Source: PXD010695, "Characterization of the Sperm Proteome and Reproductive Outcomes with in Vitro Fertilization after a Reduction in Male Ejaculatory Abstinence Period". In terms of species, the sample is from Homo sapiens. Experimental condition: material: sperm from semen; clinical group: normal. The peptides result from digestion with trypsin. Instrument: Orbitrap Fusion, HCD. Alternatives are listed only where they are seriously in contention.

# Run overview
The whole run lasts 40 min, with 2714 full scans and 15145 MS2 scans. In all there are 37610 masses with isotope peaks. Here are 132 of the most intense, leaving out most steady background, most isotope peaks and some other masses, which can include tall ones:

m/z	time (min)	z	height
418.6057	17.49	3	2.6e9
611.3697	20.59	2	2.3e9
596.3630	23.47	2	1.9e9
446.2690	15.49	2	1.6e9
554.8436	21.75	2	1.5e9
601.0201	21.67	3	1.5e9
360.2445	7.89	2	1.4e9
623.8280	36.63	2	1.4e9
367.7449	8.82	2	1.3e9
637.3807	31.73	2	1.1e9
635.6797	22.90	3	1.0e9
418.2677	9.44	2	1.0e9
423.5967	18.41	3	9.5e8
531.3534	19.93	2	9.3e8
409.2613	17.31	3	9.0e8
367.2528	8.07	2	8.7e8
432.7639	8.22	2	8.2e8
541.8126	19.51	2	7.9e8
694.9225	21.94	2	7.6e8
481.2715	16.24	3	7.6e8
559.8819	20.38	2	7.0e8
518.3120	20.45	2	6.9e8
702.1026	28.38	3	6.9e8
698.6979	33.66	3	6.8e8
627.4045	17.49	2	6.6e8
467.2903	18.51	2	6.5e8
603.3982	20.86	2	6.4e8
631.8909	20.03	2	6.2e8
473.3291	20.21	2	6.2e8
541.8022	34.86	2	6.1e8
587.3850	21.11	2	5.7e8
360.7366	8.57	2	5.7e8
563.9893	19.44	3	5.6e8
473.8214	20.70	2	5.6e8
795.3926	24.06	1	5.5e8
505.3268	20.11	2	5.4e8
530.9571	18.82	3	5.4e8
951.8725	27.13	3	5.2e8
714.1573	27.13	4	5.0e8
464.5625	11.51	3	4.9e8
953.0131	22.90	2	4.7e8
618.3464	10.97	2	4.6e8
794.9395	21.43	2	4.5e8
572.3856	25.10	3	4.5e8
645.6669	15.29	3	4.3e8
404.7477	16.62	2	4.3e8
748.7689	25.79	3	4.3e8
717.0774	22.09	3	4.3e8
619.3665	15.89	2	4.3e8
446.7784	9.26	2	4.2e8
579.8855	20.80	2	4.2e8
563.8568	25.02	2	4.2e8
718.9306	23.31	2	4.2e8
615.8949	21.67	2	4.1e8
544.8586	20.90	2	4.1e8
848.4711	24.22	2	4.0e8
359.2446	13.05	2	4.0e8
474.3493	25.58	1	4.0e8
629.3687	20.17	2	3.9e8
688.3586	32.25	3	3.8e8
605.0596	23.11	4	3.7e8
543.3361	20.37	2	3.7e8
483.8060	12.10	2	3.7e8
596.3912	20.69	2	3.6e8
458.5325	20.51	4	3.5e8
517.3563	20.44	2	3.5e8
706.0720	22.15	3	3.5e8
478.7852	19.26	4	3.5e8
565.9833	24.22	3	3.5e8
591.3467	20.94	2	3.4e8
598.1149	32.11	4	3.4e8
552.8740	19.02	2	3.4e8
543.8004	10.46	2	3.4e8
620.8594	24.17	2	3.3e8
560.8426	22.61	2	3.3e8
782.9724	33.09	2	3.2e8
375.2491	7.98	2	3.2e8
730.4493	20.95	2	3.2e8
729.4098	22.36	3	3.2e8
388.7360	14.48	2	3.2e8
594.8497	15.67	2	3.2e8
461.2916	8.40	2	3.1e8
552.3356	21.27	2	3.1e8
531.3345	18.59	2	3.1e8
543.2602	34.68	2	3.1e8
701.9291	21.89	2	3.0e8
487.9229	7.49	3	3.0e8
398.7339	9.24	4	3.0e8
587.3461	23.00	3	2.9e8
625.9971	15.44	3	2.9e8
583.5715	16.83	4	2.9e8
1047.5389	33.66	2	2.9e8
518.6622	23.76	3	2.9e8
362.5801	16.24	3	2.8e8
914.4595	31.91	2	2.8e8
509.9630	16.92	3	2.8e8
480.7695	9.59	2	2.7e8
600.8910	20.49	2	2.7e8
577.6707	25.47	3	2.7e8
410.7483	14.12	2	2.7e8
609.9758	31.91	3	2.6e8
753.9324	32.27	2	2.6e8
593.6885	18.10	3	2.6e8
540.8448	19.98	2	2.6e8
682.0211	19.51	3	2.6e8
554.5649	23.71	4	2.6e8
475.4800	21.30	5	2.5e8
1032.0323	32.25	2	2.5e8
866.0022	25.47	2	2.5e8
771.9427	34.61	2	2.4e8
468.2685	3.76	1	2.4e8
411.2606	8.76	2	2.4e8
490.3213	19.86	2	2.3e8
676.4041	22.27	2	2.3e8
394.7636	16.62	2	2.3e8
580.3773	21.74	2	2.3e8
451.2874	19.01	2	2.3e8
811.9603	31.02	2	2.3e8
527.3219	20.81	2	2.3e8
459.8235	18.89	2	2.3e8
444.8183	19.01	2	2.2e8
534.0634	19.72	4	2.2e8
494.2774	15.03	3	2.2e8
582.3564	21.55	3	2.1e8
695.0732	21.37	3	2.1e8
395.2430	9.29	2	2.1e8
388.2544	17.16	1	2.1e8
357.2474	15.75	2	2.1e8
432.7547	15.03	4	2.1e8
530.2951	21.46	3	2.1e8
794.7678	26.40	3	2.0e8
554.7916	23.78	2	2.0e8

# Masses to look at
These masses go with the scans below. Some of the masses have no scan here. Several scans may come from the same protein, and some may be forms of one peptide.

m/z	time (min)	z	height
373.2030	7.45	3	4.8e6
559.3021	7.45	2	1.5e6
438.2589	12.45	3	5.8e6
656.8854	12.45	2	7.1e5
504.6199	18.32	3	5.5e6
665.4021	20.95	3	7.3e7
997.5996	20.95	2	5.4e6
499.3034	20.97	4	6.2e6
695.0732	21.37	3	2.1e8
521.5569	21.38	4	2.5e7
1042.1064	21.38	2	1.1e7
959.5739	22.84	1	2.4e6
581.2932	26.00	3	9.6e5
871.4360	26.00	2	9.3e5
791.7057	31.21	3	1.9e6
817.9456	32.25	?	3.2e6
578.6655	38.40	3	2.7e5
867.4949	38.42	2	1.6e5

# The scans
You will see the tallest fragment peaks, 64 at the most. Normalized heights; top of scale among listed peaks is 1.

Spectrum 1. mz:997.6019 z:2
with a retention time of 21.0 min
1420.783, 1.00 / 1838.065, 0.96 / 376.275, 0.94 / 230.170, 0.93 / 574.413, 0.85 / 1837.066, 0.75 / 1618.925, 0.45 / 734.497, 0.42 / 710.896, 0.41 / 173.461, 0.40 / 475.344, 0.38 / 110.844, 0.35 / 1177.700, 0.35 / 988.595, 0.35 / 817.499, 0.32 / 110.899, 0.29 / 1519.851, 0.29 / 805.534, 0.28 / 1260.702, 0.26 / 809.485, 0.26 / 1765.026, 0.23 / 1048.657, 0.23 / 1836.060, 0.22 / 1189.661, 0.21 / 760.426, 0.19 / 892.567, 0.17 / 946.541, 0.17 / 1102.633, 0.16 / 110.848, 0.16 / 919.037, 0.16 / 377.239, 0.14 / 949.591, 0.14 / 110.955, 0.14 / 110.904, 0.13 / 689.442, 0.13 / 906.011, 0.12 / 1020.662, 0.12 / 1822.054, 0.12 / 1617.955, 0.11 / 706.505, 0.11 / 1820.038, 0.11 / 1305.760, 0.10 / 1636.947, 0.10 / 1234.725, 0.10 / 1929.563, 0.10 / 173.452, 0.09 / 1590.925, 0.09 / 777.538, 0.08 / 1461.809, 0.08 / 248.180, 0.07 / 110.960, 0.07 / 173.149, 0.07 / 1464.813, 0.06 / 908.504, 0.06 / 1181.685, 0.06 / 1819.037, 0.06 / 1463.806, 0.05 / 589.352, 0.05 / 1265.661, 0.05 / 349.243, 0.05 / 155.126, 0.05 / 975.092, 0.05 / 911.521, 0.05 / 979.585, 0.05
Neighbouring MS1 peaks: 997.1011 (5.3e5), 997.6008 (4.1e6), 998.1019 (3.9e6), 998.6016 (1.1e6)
Potential peptides:
1. (tmt)-FK(tmt)ASGVEGADVVK(tmt) (confidence 99%)
Source protein: Hexokinase-1 (HK1, P19367)
Assigned peaks: {"230.170": "cleaved tag", "349.243": "a1", "376.275": "y1", "377.239": "b1", "475.344": "y2", "574.413": "y3", "589.352": "b7++", "689.442": "y4", "706.505": "a2", "710.896": "b10++", "734.497": "b2", "760.426": "b11++", "777.538": "a3", "805.534": "b3", "809.485": "y12++", "817.499": "y6", "892.567": "b4", "946.541": "y7", "949.591": "b5", "988.595": "prec-H2O++", "1020.662": "a6", "1048.657": "b6", "1102.633": "y9", "1177.700": "b7", "1189.661": "y10", "1234.725": "b8", "1260.702": "y11", "1305.760": "b9", "1420.783": "b10", "1519.851": "b11", "1590.925": "a12", "1617.955": "y12", "1618.925": "b12"}

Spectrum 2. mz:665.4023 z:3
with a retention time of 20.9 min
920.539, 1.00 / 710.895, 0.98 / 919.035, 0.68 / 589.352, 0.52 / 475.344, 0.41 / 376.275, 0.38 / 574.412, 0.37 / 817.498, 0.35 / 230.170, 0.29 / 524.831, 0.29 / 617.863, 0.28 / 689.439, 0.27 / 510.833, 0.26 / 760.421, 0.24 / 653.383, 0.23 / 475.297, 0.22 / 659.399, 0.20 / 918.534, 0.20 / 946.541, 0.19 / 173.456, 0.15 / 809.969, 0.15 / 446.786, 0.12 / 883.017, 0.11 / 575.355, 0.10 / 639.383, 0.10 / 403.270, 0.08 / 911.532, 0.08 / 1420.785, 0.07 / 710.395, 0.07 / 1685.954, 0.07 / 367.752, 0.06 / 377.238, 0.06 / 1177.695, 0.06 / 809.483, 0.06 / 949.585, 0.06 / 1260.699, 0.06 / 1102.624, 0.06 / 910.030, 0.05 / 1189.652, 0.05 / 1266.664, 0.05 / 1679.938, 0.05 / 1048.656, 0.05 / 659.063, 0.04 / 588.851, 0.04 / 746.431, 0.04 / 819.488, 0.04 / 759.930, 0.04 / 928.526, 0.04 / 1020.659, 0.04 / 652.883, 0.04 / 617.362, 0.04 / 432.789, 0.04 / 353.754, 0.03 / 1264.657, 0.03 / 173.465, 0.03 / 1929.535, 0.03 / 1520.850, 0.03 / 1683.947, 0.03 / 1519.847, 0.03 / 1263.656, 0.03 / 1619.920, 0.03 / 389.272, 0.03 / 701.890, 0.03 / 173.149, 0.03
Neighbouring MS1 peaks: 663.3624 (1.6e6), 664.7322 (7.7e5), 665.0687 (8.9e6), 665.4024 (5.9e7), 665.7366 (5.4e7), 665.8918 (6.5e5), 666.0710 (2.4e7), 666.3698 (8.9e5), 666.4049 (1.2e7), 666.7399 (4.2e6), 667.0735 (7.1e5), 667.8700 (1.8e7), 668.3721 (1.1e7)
Same neutral mass as scan 1, in a different charge state and at about the same time. Shared peaks include that scan's y3, y4, y6, y7, y9, y10, y11 and y12++.
Potential peptides:
1. (tmt)-FK(tmt)ASGVEGADVVK(tmt) (confidence 99%)
Source protein: Hexokinase-1 (HK1, P19367)
Assigned peaks: {"230.170": "cleaved tag", "367.752": "b2++", "376.275": "y1", "377.238": "b1", "403.270": "b3++", "446.786": "b4++", "475.297": "b5++", "475.344": "y2", "524.831": "b6++", "574.412": "y3", "589.352": "b7++", "617.863": "b8++", "653.383": "b9++", "659.399": "prec-H2O+++", "689.439": "y4", "701.890": "b10-H2O++", "710.895": "b10++", "809.483": "y12++", "809.969": "b12++", "817.498": "y6", "928.526": "y7-H2O", "946.541": "y7", "949.585": "b5", "1020.659": "a6", "1048.656": "b6", "1102.624": "y9", "1177.695": "b7", "1189.652": "y10", "1260.699": "y11", "1420.785": "b10", "1519.847": "b11", "1520.850": "b11 isotope"}

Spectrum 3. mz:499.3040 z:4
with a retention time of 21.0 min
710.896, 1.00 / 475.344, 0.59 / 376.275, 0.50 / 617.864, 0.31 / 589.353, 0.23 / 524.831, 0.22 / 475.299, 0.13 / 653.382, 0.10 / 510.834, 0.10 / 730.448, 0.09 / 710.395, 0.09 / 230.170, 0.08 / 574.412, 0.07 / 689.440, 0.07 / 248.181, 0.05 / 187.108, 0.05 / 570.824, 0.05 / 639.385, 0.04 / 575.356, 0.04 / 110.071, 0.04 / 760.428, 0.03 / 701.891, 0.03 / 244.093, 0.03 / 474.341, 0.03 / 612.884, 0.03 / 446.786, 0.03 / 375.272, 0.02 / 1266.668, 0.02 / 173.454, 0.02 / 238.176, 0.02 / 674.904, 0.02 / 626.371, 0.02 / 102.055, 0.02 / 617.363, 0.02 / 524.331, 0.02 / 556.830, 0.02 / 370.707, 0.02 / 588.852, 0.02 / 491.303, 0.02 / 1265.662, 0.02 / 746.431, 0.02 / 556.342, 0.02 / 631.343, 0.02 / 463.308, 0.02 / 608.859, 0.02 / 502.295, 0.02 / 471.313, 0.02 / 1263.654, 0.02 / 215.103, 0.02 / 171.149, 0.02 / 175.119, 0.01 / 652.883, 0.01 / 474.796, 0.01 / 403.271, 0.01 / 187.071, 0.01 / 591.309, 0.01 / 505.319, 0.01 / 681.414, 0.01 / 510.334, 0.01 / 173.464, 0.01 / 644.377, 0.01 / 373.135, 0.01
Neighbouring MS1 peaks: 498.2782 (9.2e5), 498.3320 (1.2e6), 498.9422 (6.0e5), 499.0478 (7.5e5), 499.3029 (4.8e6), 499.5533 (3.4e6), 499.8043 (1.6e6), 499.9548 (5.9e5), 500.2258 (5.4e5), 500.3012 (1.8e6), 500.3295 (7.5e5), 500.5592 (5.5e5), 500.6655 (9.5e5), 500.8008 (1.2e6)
The same neutral mass as scan 2, at another charge and at about the same time. Recurring here: scan 2's b7++, b8++, b9++, b10++, y1, y2, y3 and y4.
Potential peptides:
1. (tmt)-FK(tmt)ASGVEGADVVK(tmt) (confidence 99%)
Source protein: Hexokinase-1 (HK1, P19367)
Assigned peaks: {"102.055": "imm. E", "187.071": "int EG", "187.108": "int DV-CO", "215.103": "int DV", "230.170": "cleaved tag", "238.176": "y2++", "244.093": "int GAD", "373.135": "int EGAD", "376.275": "y1", "403.271": "b3++", "446.786": "b4++", "475.299": "b5++", "475.344": "y2", "524.831": "b6++", "574.412": "y3", "589.353": "b7++", "608.859": "b8-H2O++", "617.864": "b8++", "644.377": "b9-H2O++", "653.382": "b9++", "689.440": "y4", "701.891": "b10-H2O++", "710.896": "b10++", "760.428": "b11++"}

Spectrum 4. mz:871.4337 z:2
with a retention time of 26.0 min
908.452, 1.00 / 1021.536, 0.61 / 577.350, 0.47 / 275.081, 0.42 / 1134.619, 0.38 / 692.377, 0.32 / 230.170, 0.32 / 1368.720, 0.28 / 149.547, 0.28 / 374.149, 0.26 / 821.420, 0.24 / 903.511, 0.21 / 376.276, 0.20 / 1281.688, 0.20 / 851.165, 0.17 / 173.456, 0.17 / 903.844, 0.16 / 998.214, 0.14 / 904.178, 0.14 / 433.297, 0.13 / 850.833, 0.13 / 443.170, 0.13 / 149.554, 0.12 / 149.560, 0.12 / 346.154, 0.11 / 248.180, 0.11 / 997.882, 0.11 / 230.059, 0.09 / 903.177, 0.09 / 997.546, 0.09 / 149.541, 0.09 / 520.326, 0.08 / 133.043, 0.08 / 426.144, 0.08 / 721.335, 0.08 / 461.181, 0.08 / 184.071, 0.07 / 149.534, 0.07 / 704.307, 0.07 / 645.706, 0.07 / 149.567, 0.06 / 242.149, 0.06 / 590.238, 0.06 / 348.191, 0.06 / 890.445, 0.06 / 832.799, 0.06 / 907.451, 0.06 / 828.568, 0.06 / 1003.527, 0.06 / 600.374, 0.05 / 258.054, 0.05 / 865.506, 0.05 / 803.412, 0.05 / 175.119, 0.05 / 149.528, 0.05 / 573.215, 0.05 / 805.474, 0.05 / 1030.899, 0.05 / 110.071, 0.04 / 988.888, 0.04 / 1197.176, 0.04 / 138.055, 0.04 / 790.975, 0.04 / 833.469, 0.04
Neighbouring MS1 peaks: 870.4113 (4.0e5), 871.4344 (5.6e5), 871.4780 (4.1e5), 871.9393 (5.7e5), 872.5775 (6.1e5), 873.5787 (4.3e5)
Potential peptides:
1. C(cam)NVSFLLSEDGSGK(tmt) (confidence 99%)
Source protein: Hexokinase-1 (HK1, P19367)
Assigned peaks: {"133.043": "a1", "230.170": "cleaved tag", "258.054": "b2-NH3", "275.081": "b2", "346.154": "a3", "348.191": "int SFL", "374.149": "b3", "376.276": "y1", "433.297": "y2", "443.170": "b4-H2O", "461.181": "b4", "520.326": "y3", "577.350": "y4", "590.238": "b5-H2O", "692.377": "y5", "704.307": "b6-NH3", "721.335": "b6", "803.412": "y6-H2O", "821.420": "y6", "890.445": "y7-H2O", "908.452": "y7", "1003.527": "y8-H2O", "1021.536": "y8", "1134.619": "y9", "1281.688": "y10", "1368.720": "y11"}

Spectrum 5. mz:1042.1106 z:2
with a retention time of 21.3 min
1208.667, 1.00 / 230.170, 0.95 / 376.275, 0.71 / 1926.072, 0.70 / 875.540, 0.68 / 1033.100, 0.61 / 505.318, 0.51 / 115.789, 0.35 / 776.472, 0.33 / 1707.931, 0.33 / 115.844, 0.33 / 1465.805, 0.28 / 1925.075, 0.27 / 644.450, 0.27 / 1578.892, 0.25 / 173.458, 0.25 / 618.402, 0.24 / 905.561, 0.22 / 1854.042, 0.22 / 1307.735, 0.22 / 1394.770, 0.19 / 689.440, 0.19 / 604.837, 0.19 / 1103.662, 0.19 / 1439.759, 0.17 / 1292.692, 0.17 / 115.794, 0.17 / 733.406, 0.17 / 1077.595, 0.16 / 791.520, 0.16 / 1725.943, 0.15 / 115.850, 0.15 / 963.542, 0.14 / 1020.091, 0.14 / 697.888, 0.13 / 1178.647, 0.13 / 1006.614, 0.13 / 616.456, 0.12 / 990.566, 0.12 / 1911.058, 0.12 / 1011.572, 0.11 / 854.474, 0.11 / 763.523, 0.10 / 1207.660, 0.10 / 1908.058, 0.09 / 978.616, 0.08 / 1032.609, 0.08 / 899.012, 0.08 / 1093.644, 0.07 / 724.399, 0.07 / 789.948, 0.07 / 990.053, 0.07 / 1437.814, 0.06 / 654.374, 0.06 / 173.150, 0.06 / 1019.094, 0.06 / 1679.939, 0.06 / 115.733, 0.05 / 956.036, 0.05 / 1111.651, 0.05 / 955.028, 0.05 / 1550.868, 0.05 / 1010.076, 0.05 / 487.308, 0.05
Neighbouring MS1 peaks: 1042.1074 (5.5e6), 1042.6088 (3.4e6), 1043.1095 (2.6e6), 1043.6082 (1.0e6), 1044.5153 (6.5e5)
Potential peptides:
1. (tmt)-GK(tmt)FNTSDVSAIEK(tmt) (confidence 90%)
Source protein: Hexokinase-1 (HK1, P19367)
Assigned peaks: {"230.170": "cleaved tag", "376.275": "y1", "487.308": "y2-H2O", "505.318": "y2", "604.837": "b7++", "616.456": "a2", "618.402": "y3", "644.450": "b2", "654.374": "b8++", "689.440": "y4", "697.888": "b9++", "724.399": "b10-H2O++", "733.406": "b10++", "763.523": "a3", "776.472": "y5", "789.948": "b11++", "791.520": "b3", "854.474": "b12++", "875.540": "y6", "899.012": "y12++", "905.561": "b4", "978.616": "a5", "990.566": "y7", "1006.614": "b5", "1033.100": "prec-H2O++", "1077.595": "y8", "1093.644": "b6", "1178.647": "y9", "1208.667": "b7", "1292.692": "y10", "1307.735": "b8", "1394.770": "b9", "1437.814": "a10", "1439.759": "y11", "1465.805": "b10", "1578.892": "b11", "1679.939": "a12", "1707.931": "b12"}

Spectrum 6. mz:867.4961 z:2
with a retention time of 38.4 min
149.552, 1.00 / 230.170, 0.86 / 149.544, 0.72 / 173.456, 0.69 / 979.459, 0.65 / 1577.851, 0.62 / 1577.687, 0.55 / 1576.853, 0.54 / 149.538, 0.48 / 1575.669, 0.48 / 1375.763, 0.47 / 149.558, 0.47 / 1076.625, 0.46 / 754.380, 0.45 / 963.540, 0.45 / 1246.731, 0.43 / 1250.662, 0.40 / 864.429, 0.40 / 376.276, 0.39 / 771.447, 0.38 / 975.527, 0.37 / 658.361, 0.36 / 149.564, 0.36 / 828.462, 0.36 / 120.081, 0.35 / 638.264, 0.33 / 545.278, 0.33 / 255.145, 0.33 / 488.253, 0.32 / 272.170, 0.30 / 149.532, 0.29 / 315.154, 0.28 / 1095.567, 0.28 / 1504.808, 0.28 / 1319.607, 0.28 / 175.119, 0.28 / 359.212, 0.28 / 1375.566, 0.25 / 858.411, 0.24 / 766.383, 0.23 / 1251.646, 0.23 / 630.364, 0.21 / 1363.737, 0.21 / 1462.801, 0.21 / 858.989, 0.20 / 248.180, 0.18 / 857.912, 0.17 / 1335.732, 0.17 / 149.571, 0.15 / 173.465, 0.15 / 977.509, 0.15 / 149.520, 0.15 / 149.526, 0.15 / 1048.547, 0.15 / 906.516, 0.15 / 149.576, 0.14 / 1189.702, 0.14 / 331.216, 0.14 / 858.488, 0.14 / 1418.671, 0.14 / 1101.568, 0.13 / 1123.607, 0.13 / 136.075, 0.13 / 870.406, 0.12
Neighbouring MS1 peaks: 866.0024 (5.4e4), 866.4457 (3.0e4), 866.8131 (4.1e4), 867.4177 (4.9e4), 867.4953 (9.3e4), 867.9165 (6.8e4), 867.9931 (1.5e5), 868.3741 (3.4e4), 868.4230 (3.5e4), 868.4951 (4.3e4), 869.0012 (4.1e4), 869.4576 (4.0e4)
Potential peptides:
1. (tmt)-EEGILGFFAGLVPR (confidence 99%)
Source protein: Mitochondrial carrier homolog 2 (MTCH2, Q9Y6C9)
Assigned peaks: {"120.081": "imm. F", "175.119": "y1", "230.170": "cleaved tag", "255.145": "y2-NH3", "272.170": "y2", "331.216": "a1", "359.212": "b1", "488.253": "b2", "545.278": "b3", "630.364": "a4", "658.361": "b4", "771.447": "b5", "828.462": "b6", "858.488": "prec-H2O++", "858.989": "prec-NH3++", "906.516": "y8", "963.540": "y9", "975.527": "b7", "1076.625": "y10", "1189.702": "y11", "1246.731": "y12", "1250.662": "b10", "1363.737": "b11", "1375.763": "y13", "1462.801": "b12"}

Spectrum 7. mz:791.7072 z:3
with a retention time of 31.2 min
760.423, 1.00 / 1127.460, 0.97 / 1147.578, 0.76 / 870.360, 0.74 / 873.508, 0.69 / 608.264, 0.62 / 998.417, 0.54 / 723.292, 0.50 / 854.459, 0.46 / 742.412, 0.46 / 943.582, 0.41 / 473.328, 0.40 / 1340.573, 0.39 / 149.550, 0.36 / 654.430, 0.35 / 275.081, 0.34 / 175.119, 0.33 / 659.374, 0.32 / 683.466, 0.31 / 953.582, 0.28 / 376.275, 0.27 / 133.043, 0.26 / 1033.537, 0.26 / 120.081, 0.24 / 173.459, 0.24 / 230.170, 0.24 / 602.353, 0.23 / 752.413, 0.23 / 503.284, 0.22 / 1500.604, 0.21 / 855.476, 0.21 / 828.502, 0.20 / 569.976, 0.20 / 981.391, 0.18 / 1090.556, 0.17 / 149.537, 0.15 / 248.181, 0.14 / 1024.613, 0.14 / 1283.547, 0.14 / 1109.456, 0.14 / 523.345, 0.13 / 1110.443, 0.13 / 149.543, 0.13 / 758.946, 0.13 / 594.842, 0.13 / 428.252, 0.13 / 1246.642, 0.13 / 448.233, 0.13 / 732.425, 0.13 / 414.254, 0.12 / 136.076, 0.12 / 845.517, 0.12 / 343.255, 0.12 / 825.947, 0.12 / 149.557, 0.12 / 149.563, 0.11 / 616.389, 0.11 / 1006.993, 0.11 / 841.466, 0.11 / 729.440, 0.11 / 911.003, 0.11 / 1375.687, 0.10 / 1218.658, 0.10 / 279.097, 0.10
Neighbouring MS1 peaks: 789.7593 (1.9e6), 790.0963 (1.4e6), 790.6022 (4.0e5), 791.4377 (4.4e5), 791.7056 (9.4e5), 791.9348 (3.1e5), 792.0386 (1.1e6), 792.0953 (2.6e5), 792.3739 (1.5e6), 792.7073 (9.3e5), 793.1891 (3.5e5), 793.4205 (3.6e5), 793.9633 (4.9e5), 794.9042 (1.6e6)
Potential peptides:
1. (tmt)-LC(cam)VGTLC(cam)GGVEQFDC(cam)C(cam)LR (confidence 99%)
Source protein: Intraflagellar transport protein 172 homolog (IFT172, Q9UG01)
Assigned peaks: {"120.081": "imm. F", "133.043": "imm. C(cam)", "175.119": "y1", "230.170": "cleaved tag", "275.081": "int C(cam)GG", "343.255": "b1", "448.233": "y3", "503.284": "b2", "602.353": "b3", "608.264": "y4", "659.374": "b4", "723.292": "y5", "732.425": "a5", "742.412": "b5-H2O", "760.423": "b5", "845.517": "a6", "870.360": "y6", "873.508": "b6", "981.391": "y7-NH3", "998.417": "y7", "1033.537": "b7", "1090.556": "b8", "1109.456": "y8-H2O", "1110.443": "y8-NH3", "1127.460": "y8", "1147.578": "b9", "1218.658": "a10", "1246.642": "b10", "1283.547": "y10", "1340.573": "y11", "1375.687": "b11", "1500.604": "y12"}

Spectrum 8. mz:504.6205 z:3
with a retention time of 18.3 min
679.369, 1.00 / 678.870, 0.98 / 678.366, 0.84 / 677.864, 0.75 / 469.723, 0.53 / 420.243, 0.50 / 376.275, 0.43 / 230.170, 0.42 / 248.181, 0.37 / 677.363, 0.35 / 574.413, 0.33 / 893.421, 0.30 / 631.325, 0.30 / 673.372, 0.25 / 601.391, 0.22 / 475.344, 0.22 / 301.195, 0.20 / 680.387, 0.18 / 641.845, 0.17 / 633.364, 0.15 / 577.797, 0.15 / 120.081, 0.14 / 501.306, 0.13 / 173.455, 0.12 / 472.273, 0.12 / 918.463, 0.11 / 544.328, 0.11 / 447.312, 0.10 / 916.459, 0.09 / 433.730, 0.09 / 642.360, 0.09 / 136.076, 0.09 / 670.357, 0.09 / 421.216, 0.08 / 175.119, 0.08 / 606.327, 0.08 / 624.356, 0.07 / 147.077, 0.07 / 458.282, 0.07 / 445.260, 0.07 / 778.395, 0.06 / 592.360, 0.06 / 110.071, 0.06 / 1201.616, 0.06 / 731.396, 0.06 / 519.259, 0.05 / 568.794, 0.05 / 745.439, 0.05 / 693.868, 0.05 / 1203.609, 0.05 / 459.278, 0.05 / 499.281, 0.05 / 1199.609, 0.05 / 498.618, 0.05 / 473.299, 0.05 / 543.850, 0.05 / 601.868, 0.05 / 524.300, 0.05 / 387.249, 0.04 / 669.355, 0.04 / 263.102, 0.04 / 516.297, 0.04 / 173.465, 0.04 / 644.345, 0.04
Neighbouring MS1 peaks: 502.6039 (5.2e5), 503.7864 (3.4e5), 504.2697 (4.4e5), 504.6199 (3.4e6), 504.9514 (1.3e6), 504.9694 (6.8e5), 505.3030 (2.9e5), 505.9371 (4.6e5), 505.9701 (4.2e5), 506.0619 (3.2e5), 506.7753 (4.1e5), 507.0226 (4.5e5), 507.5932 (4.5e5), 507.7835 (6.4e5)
Against scan 2, this peptide measures about 482.35 Da lighter. The peaks in common include that scan's y1, y2 and y3.
Potential peptides:
1. (tmt)-ASGVEGADVVK(tmt) + a sodium ion in place of a proton (+21.982 Da) (site open) (confidence 90%)
Source protein: Hexokinase-1 (HK1, P19367)
Assigned peaks: {"230.170": "cleaved tag", "376.275": "y1", "420.243": "y6++", "445.260": "b3", "475.344": "y2", "498.618": "prec-H2O+++", "544.328": "b4", "574.413": "y3", "606.327": "y10++", "673.372": "b5"}

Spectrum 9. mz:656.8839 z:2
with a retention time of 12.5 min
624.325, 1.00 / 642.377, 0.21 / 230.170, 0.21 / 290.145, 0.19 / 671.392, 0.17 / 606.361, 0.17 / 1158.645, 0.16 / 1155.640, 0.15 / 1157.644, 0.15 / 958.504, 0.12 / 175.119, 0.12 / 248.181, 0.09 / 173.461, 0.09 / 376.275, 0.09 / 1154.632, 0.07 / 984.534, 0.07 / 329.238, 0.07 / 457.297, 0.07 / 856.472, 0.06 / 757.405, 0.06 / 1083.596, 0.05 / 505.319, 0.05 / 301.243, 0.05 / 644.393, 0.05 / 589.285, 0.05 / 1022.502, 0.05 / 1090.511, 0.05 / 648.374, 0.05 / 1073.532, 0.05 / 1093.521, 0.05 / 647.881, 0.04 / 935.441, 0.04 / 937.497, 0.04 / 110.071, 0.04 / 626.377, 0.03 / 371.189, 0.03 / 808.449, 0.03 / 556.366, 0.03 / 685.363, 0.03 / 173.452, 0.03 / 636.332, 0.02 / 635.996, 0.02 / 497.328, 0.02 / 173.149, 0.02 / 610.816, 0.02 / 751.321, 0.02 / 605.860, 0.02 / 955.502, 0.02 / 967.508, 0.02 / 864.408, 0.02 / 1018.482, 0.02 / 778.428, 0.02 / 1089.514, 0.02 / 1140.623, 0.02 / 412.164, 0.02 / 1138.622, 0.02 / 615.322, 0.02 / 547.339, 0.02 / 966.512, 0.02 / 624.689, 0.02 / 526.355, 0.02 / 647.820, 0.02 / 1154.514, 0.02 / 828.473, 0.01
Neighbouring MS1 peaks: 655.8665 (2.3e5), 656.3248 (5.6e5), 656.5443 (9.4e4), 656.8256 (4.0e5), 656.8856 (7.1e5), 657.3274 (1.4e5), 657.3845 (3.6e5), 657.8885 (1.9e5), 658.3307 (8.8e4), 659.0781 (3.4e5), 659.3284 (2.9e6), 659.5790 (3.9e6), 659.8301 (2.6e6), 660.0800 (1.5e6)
Potential peptides:
1. (tmt)-VQVN(deam)HEK(tmt) (confidence 99%)
Source protein: Hexokinase-1 (HK1, P19367)
Assigned peaks: {"110.071": "imm. H", "230.170": "cleaved tag", "301.243": "a1", "329.238": "b1", "376.275": "y1", "457.297": "b2", "505.319": "y2", "556.366": "b3", "642.377": "y3", "647.881": "prec-H2O++", "648.374": "prec-NH3++", "671.392": "b4", "757.405": "y4", "808.449": "b5", "856.472": "y5", "937.497": "b6", "966.512": "y6-H2O", "967.508": "y6-NH3", "984.534": "y6"}

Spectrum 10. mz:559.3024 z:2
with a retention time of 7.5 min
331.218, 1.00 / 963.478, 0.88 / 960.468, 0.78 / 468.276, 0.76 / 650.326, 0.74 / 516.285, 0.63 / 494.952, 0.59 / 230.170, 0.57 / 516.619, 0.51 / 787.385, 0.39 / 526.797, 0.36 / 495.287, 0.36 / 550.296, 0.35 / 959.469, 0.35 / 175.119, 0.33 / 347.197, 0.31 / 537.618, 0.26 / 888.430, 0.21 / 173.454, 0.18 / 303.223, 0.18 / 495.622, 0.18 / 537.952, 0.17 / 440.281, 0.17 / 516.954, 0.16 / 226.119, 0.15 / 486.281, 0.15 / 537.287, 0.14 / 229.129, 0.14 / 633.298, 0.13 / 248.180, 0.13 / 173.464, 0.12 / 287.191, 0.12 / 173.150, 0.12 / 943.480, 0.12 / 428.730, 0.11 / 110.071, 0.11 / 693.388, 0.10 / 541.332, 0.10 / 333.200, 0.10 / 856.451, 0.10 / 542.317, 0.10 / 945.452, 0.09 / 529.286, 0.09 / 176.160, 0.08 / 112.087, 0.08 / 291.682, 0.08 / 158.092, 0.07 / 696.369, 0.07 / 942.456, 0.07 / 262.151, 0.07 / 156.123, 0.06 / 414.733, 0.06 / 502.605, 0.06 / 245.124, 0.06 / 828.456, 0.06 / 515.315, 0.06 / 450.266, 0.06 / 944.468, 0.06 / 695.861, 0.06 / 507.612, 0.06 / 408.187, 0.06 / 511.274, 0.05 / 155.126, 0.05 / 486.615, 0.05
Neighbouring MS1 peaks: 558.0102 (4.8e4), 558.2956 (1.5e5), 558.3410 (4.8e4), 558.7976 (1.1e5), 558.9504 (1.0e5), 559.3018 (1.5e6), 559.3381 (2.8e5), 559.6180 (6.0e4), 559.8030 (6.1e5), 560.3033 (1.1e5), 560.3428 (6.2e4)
Potential peptides:
1. (tmt)-THPQYSR (confidence 95%)
Source protein: Hexokinase-1 (HK1, P19367)
Assigned peaks: {"110.071": "imm. H", "112.087": "imm. R-NH3", "158.092": "y1-NH3", "175.119": "y1", "230.170": "cleaved tag", "245.124": "y2-NH3", "262.151": "y2", "303.223": "a1", "331.218": "b1", "347.197": "b4++", "408.187": "y3-NH3", "428.730": "b5++", "440.281": "a2", "450.266": "b2-H2O", "468.276": "b2", "550.296": "prec-H2O++", "633.298": "y5-NH3", "650.326": "y5", "693.388": "b4", "787.385": "y6", "828.456": "a5", "856.451": "b5", "943.480": "b6"}

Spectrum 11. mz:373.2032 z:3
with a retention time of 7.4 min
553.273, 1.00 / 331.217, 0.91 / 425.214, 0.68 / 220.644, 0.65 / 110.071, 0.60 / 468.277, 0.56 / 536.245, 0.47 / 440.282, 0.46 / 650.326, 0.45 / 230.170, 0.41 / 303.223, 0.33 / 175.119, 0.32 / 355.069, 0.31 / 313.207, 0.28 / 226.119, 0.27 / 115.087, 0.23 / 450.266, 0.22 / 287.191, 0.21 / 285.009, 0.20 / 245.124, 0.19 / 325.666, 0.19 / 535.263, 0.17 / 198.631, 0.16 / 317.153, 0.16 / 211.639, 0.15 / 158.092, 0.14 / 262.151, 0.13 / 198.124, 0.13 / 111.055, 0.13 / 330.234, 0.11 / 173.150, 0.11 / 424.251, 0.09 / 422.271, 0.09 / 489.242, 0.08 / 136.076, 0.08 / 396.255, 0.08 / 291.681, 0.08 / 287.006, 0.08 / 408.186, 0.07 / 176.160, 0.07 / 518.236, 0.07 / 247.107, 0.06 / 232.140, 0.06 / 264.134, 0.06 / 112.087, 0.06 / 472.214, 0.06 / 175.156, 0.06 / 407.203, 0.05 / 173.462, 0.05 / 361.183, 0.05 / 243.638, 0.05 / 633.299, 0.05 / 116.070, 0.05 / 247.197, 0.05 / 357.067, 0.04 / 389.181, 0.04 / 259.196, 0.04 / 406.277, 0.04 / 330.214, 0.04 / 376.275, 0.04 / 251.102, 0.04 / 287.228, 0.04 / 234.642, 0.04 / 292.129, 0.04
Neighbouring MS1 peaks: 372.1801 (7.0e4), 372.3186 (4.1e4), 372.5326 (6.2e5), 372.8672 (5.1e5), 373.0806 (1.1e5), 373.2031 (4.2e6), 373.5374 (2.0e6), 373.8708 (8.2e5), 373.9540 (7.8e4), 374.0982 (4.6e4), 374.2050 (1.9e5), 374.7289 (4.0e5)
The same neutral mass as scan 10, at another charge and at about the same time. Shared peaks include scan 10's b1, b2, y1, y2 and y5.
Potential peptides:
1. (tmt)-THPQYSR (confidence 99%)
Source protein: Hexokinase-1 (HK1, P19367)
Assigned peaks: {"110.071": "imm. H", "112.087": "imm. R-NH3", "136.076": "imm. Y", "158.092": "y1-NH3", "175.119": "y1", "198.124": "int PQ-CO", "226.119": "int PQ", "230.170": "cleaved tag", "234.642": "b2++", "245.124": "y2-NH3", "251.102": "int YS", "262.151": "y2", "264.134": "int QY-CO", "292.129": "int QY", "303.223": "a1", "317.153": "y5-NH3++", "325.666": "y5++", "331.217": "b1", "389.181": "int PQY", "407.203": "y3-H2O", "408.186": "y3-NH3", "425.214": "y3", "440.282": "a2", "450.266": "b2-H2O", "468.277": "b2", "535.263": "y4-H2O", "536.245": "y4-NH3", "553.273": "y4", "633.299": "y5-NH3", "650.326": "y5"}

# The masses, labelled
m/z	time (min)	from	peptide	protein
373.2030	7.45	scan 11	(tmt)-THPQYSR	HK1
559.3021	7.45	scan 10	(tmt)-THPQYSR	HK1
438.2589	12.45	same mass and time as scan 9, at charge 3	(tmt)-VQVN(deam)HEK(tmt)	HK1
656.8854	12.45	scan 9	(tmt)-VQVN(deam)HEK(tmt)	HK1
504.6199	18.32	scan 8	(tmt)-ASGVEGADVVK(tmt) plus a sodium ion in place of a proton (+21.982 Da), site not determined	HK1
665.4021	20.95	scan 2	(tmt)-FK(tmt)ASGVEGADVVK(tmt)	HK1
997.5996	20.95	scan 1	(tmt)-FK(tmt)ASGVEGADVVK(tmt)	HK1
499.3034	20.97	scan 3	(tmt)-FK(tmt)ASGVEGADVVK(tmt)	HK1
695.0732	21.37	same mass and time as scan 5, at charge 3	(tmt)-GK(tmt)FNTSDVSAIEK(tmt)	HK1
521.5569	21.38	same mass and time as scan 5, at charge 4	(tmt)-GK(tmt)FNTSDVSAIEK(tmt)	HK1
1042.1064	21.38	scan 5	(tmt)-GK(tmt)FNTSDVSAIEK(tmt)	HK1
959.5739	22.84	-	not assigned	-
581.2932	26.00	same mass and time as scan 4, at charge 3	C(cam)NVSFLLSEDGSGK(tmt)	HK1
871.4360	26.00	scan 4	C(cam)NVSFLLSEDGSGK(tmt)	HK1
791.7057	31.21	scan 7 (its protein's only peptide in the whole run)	(tmt)-LC(cam)VGTLC(cam)GGVEQFDC(cam)C(cam)LR	IFT172 (rests on one peptide)
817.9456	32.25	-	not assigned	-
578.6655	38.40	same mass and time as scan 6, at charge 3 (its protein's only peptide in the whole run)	(tmt)-EEGILGFFAGLVPR	MTCH2 (rests on one peptide)
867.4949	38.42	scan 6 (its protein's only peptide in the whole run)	(tmt)-EEGILGFFAGLVPR	MTCH2 (rests on one peptide)

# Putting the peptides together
- Scans 1, 2, 3, 4, 5, 8, 9, 10 and 11: 6 peptides of Hexokinase-1 (HK1, P19367). These scans cover residues 95-101, 175-187, 332-344, 419-425 and 886-899 of its 917 residues.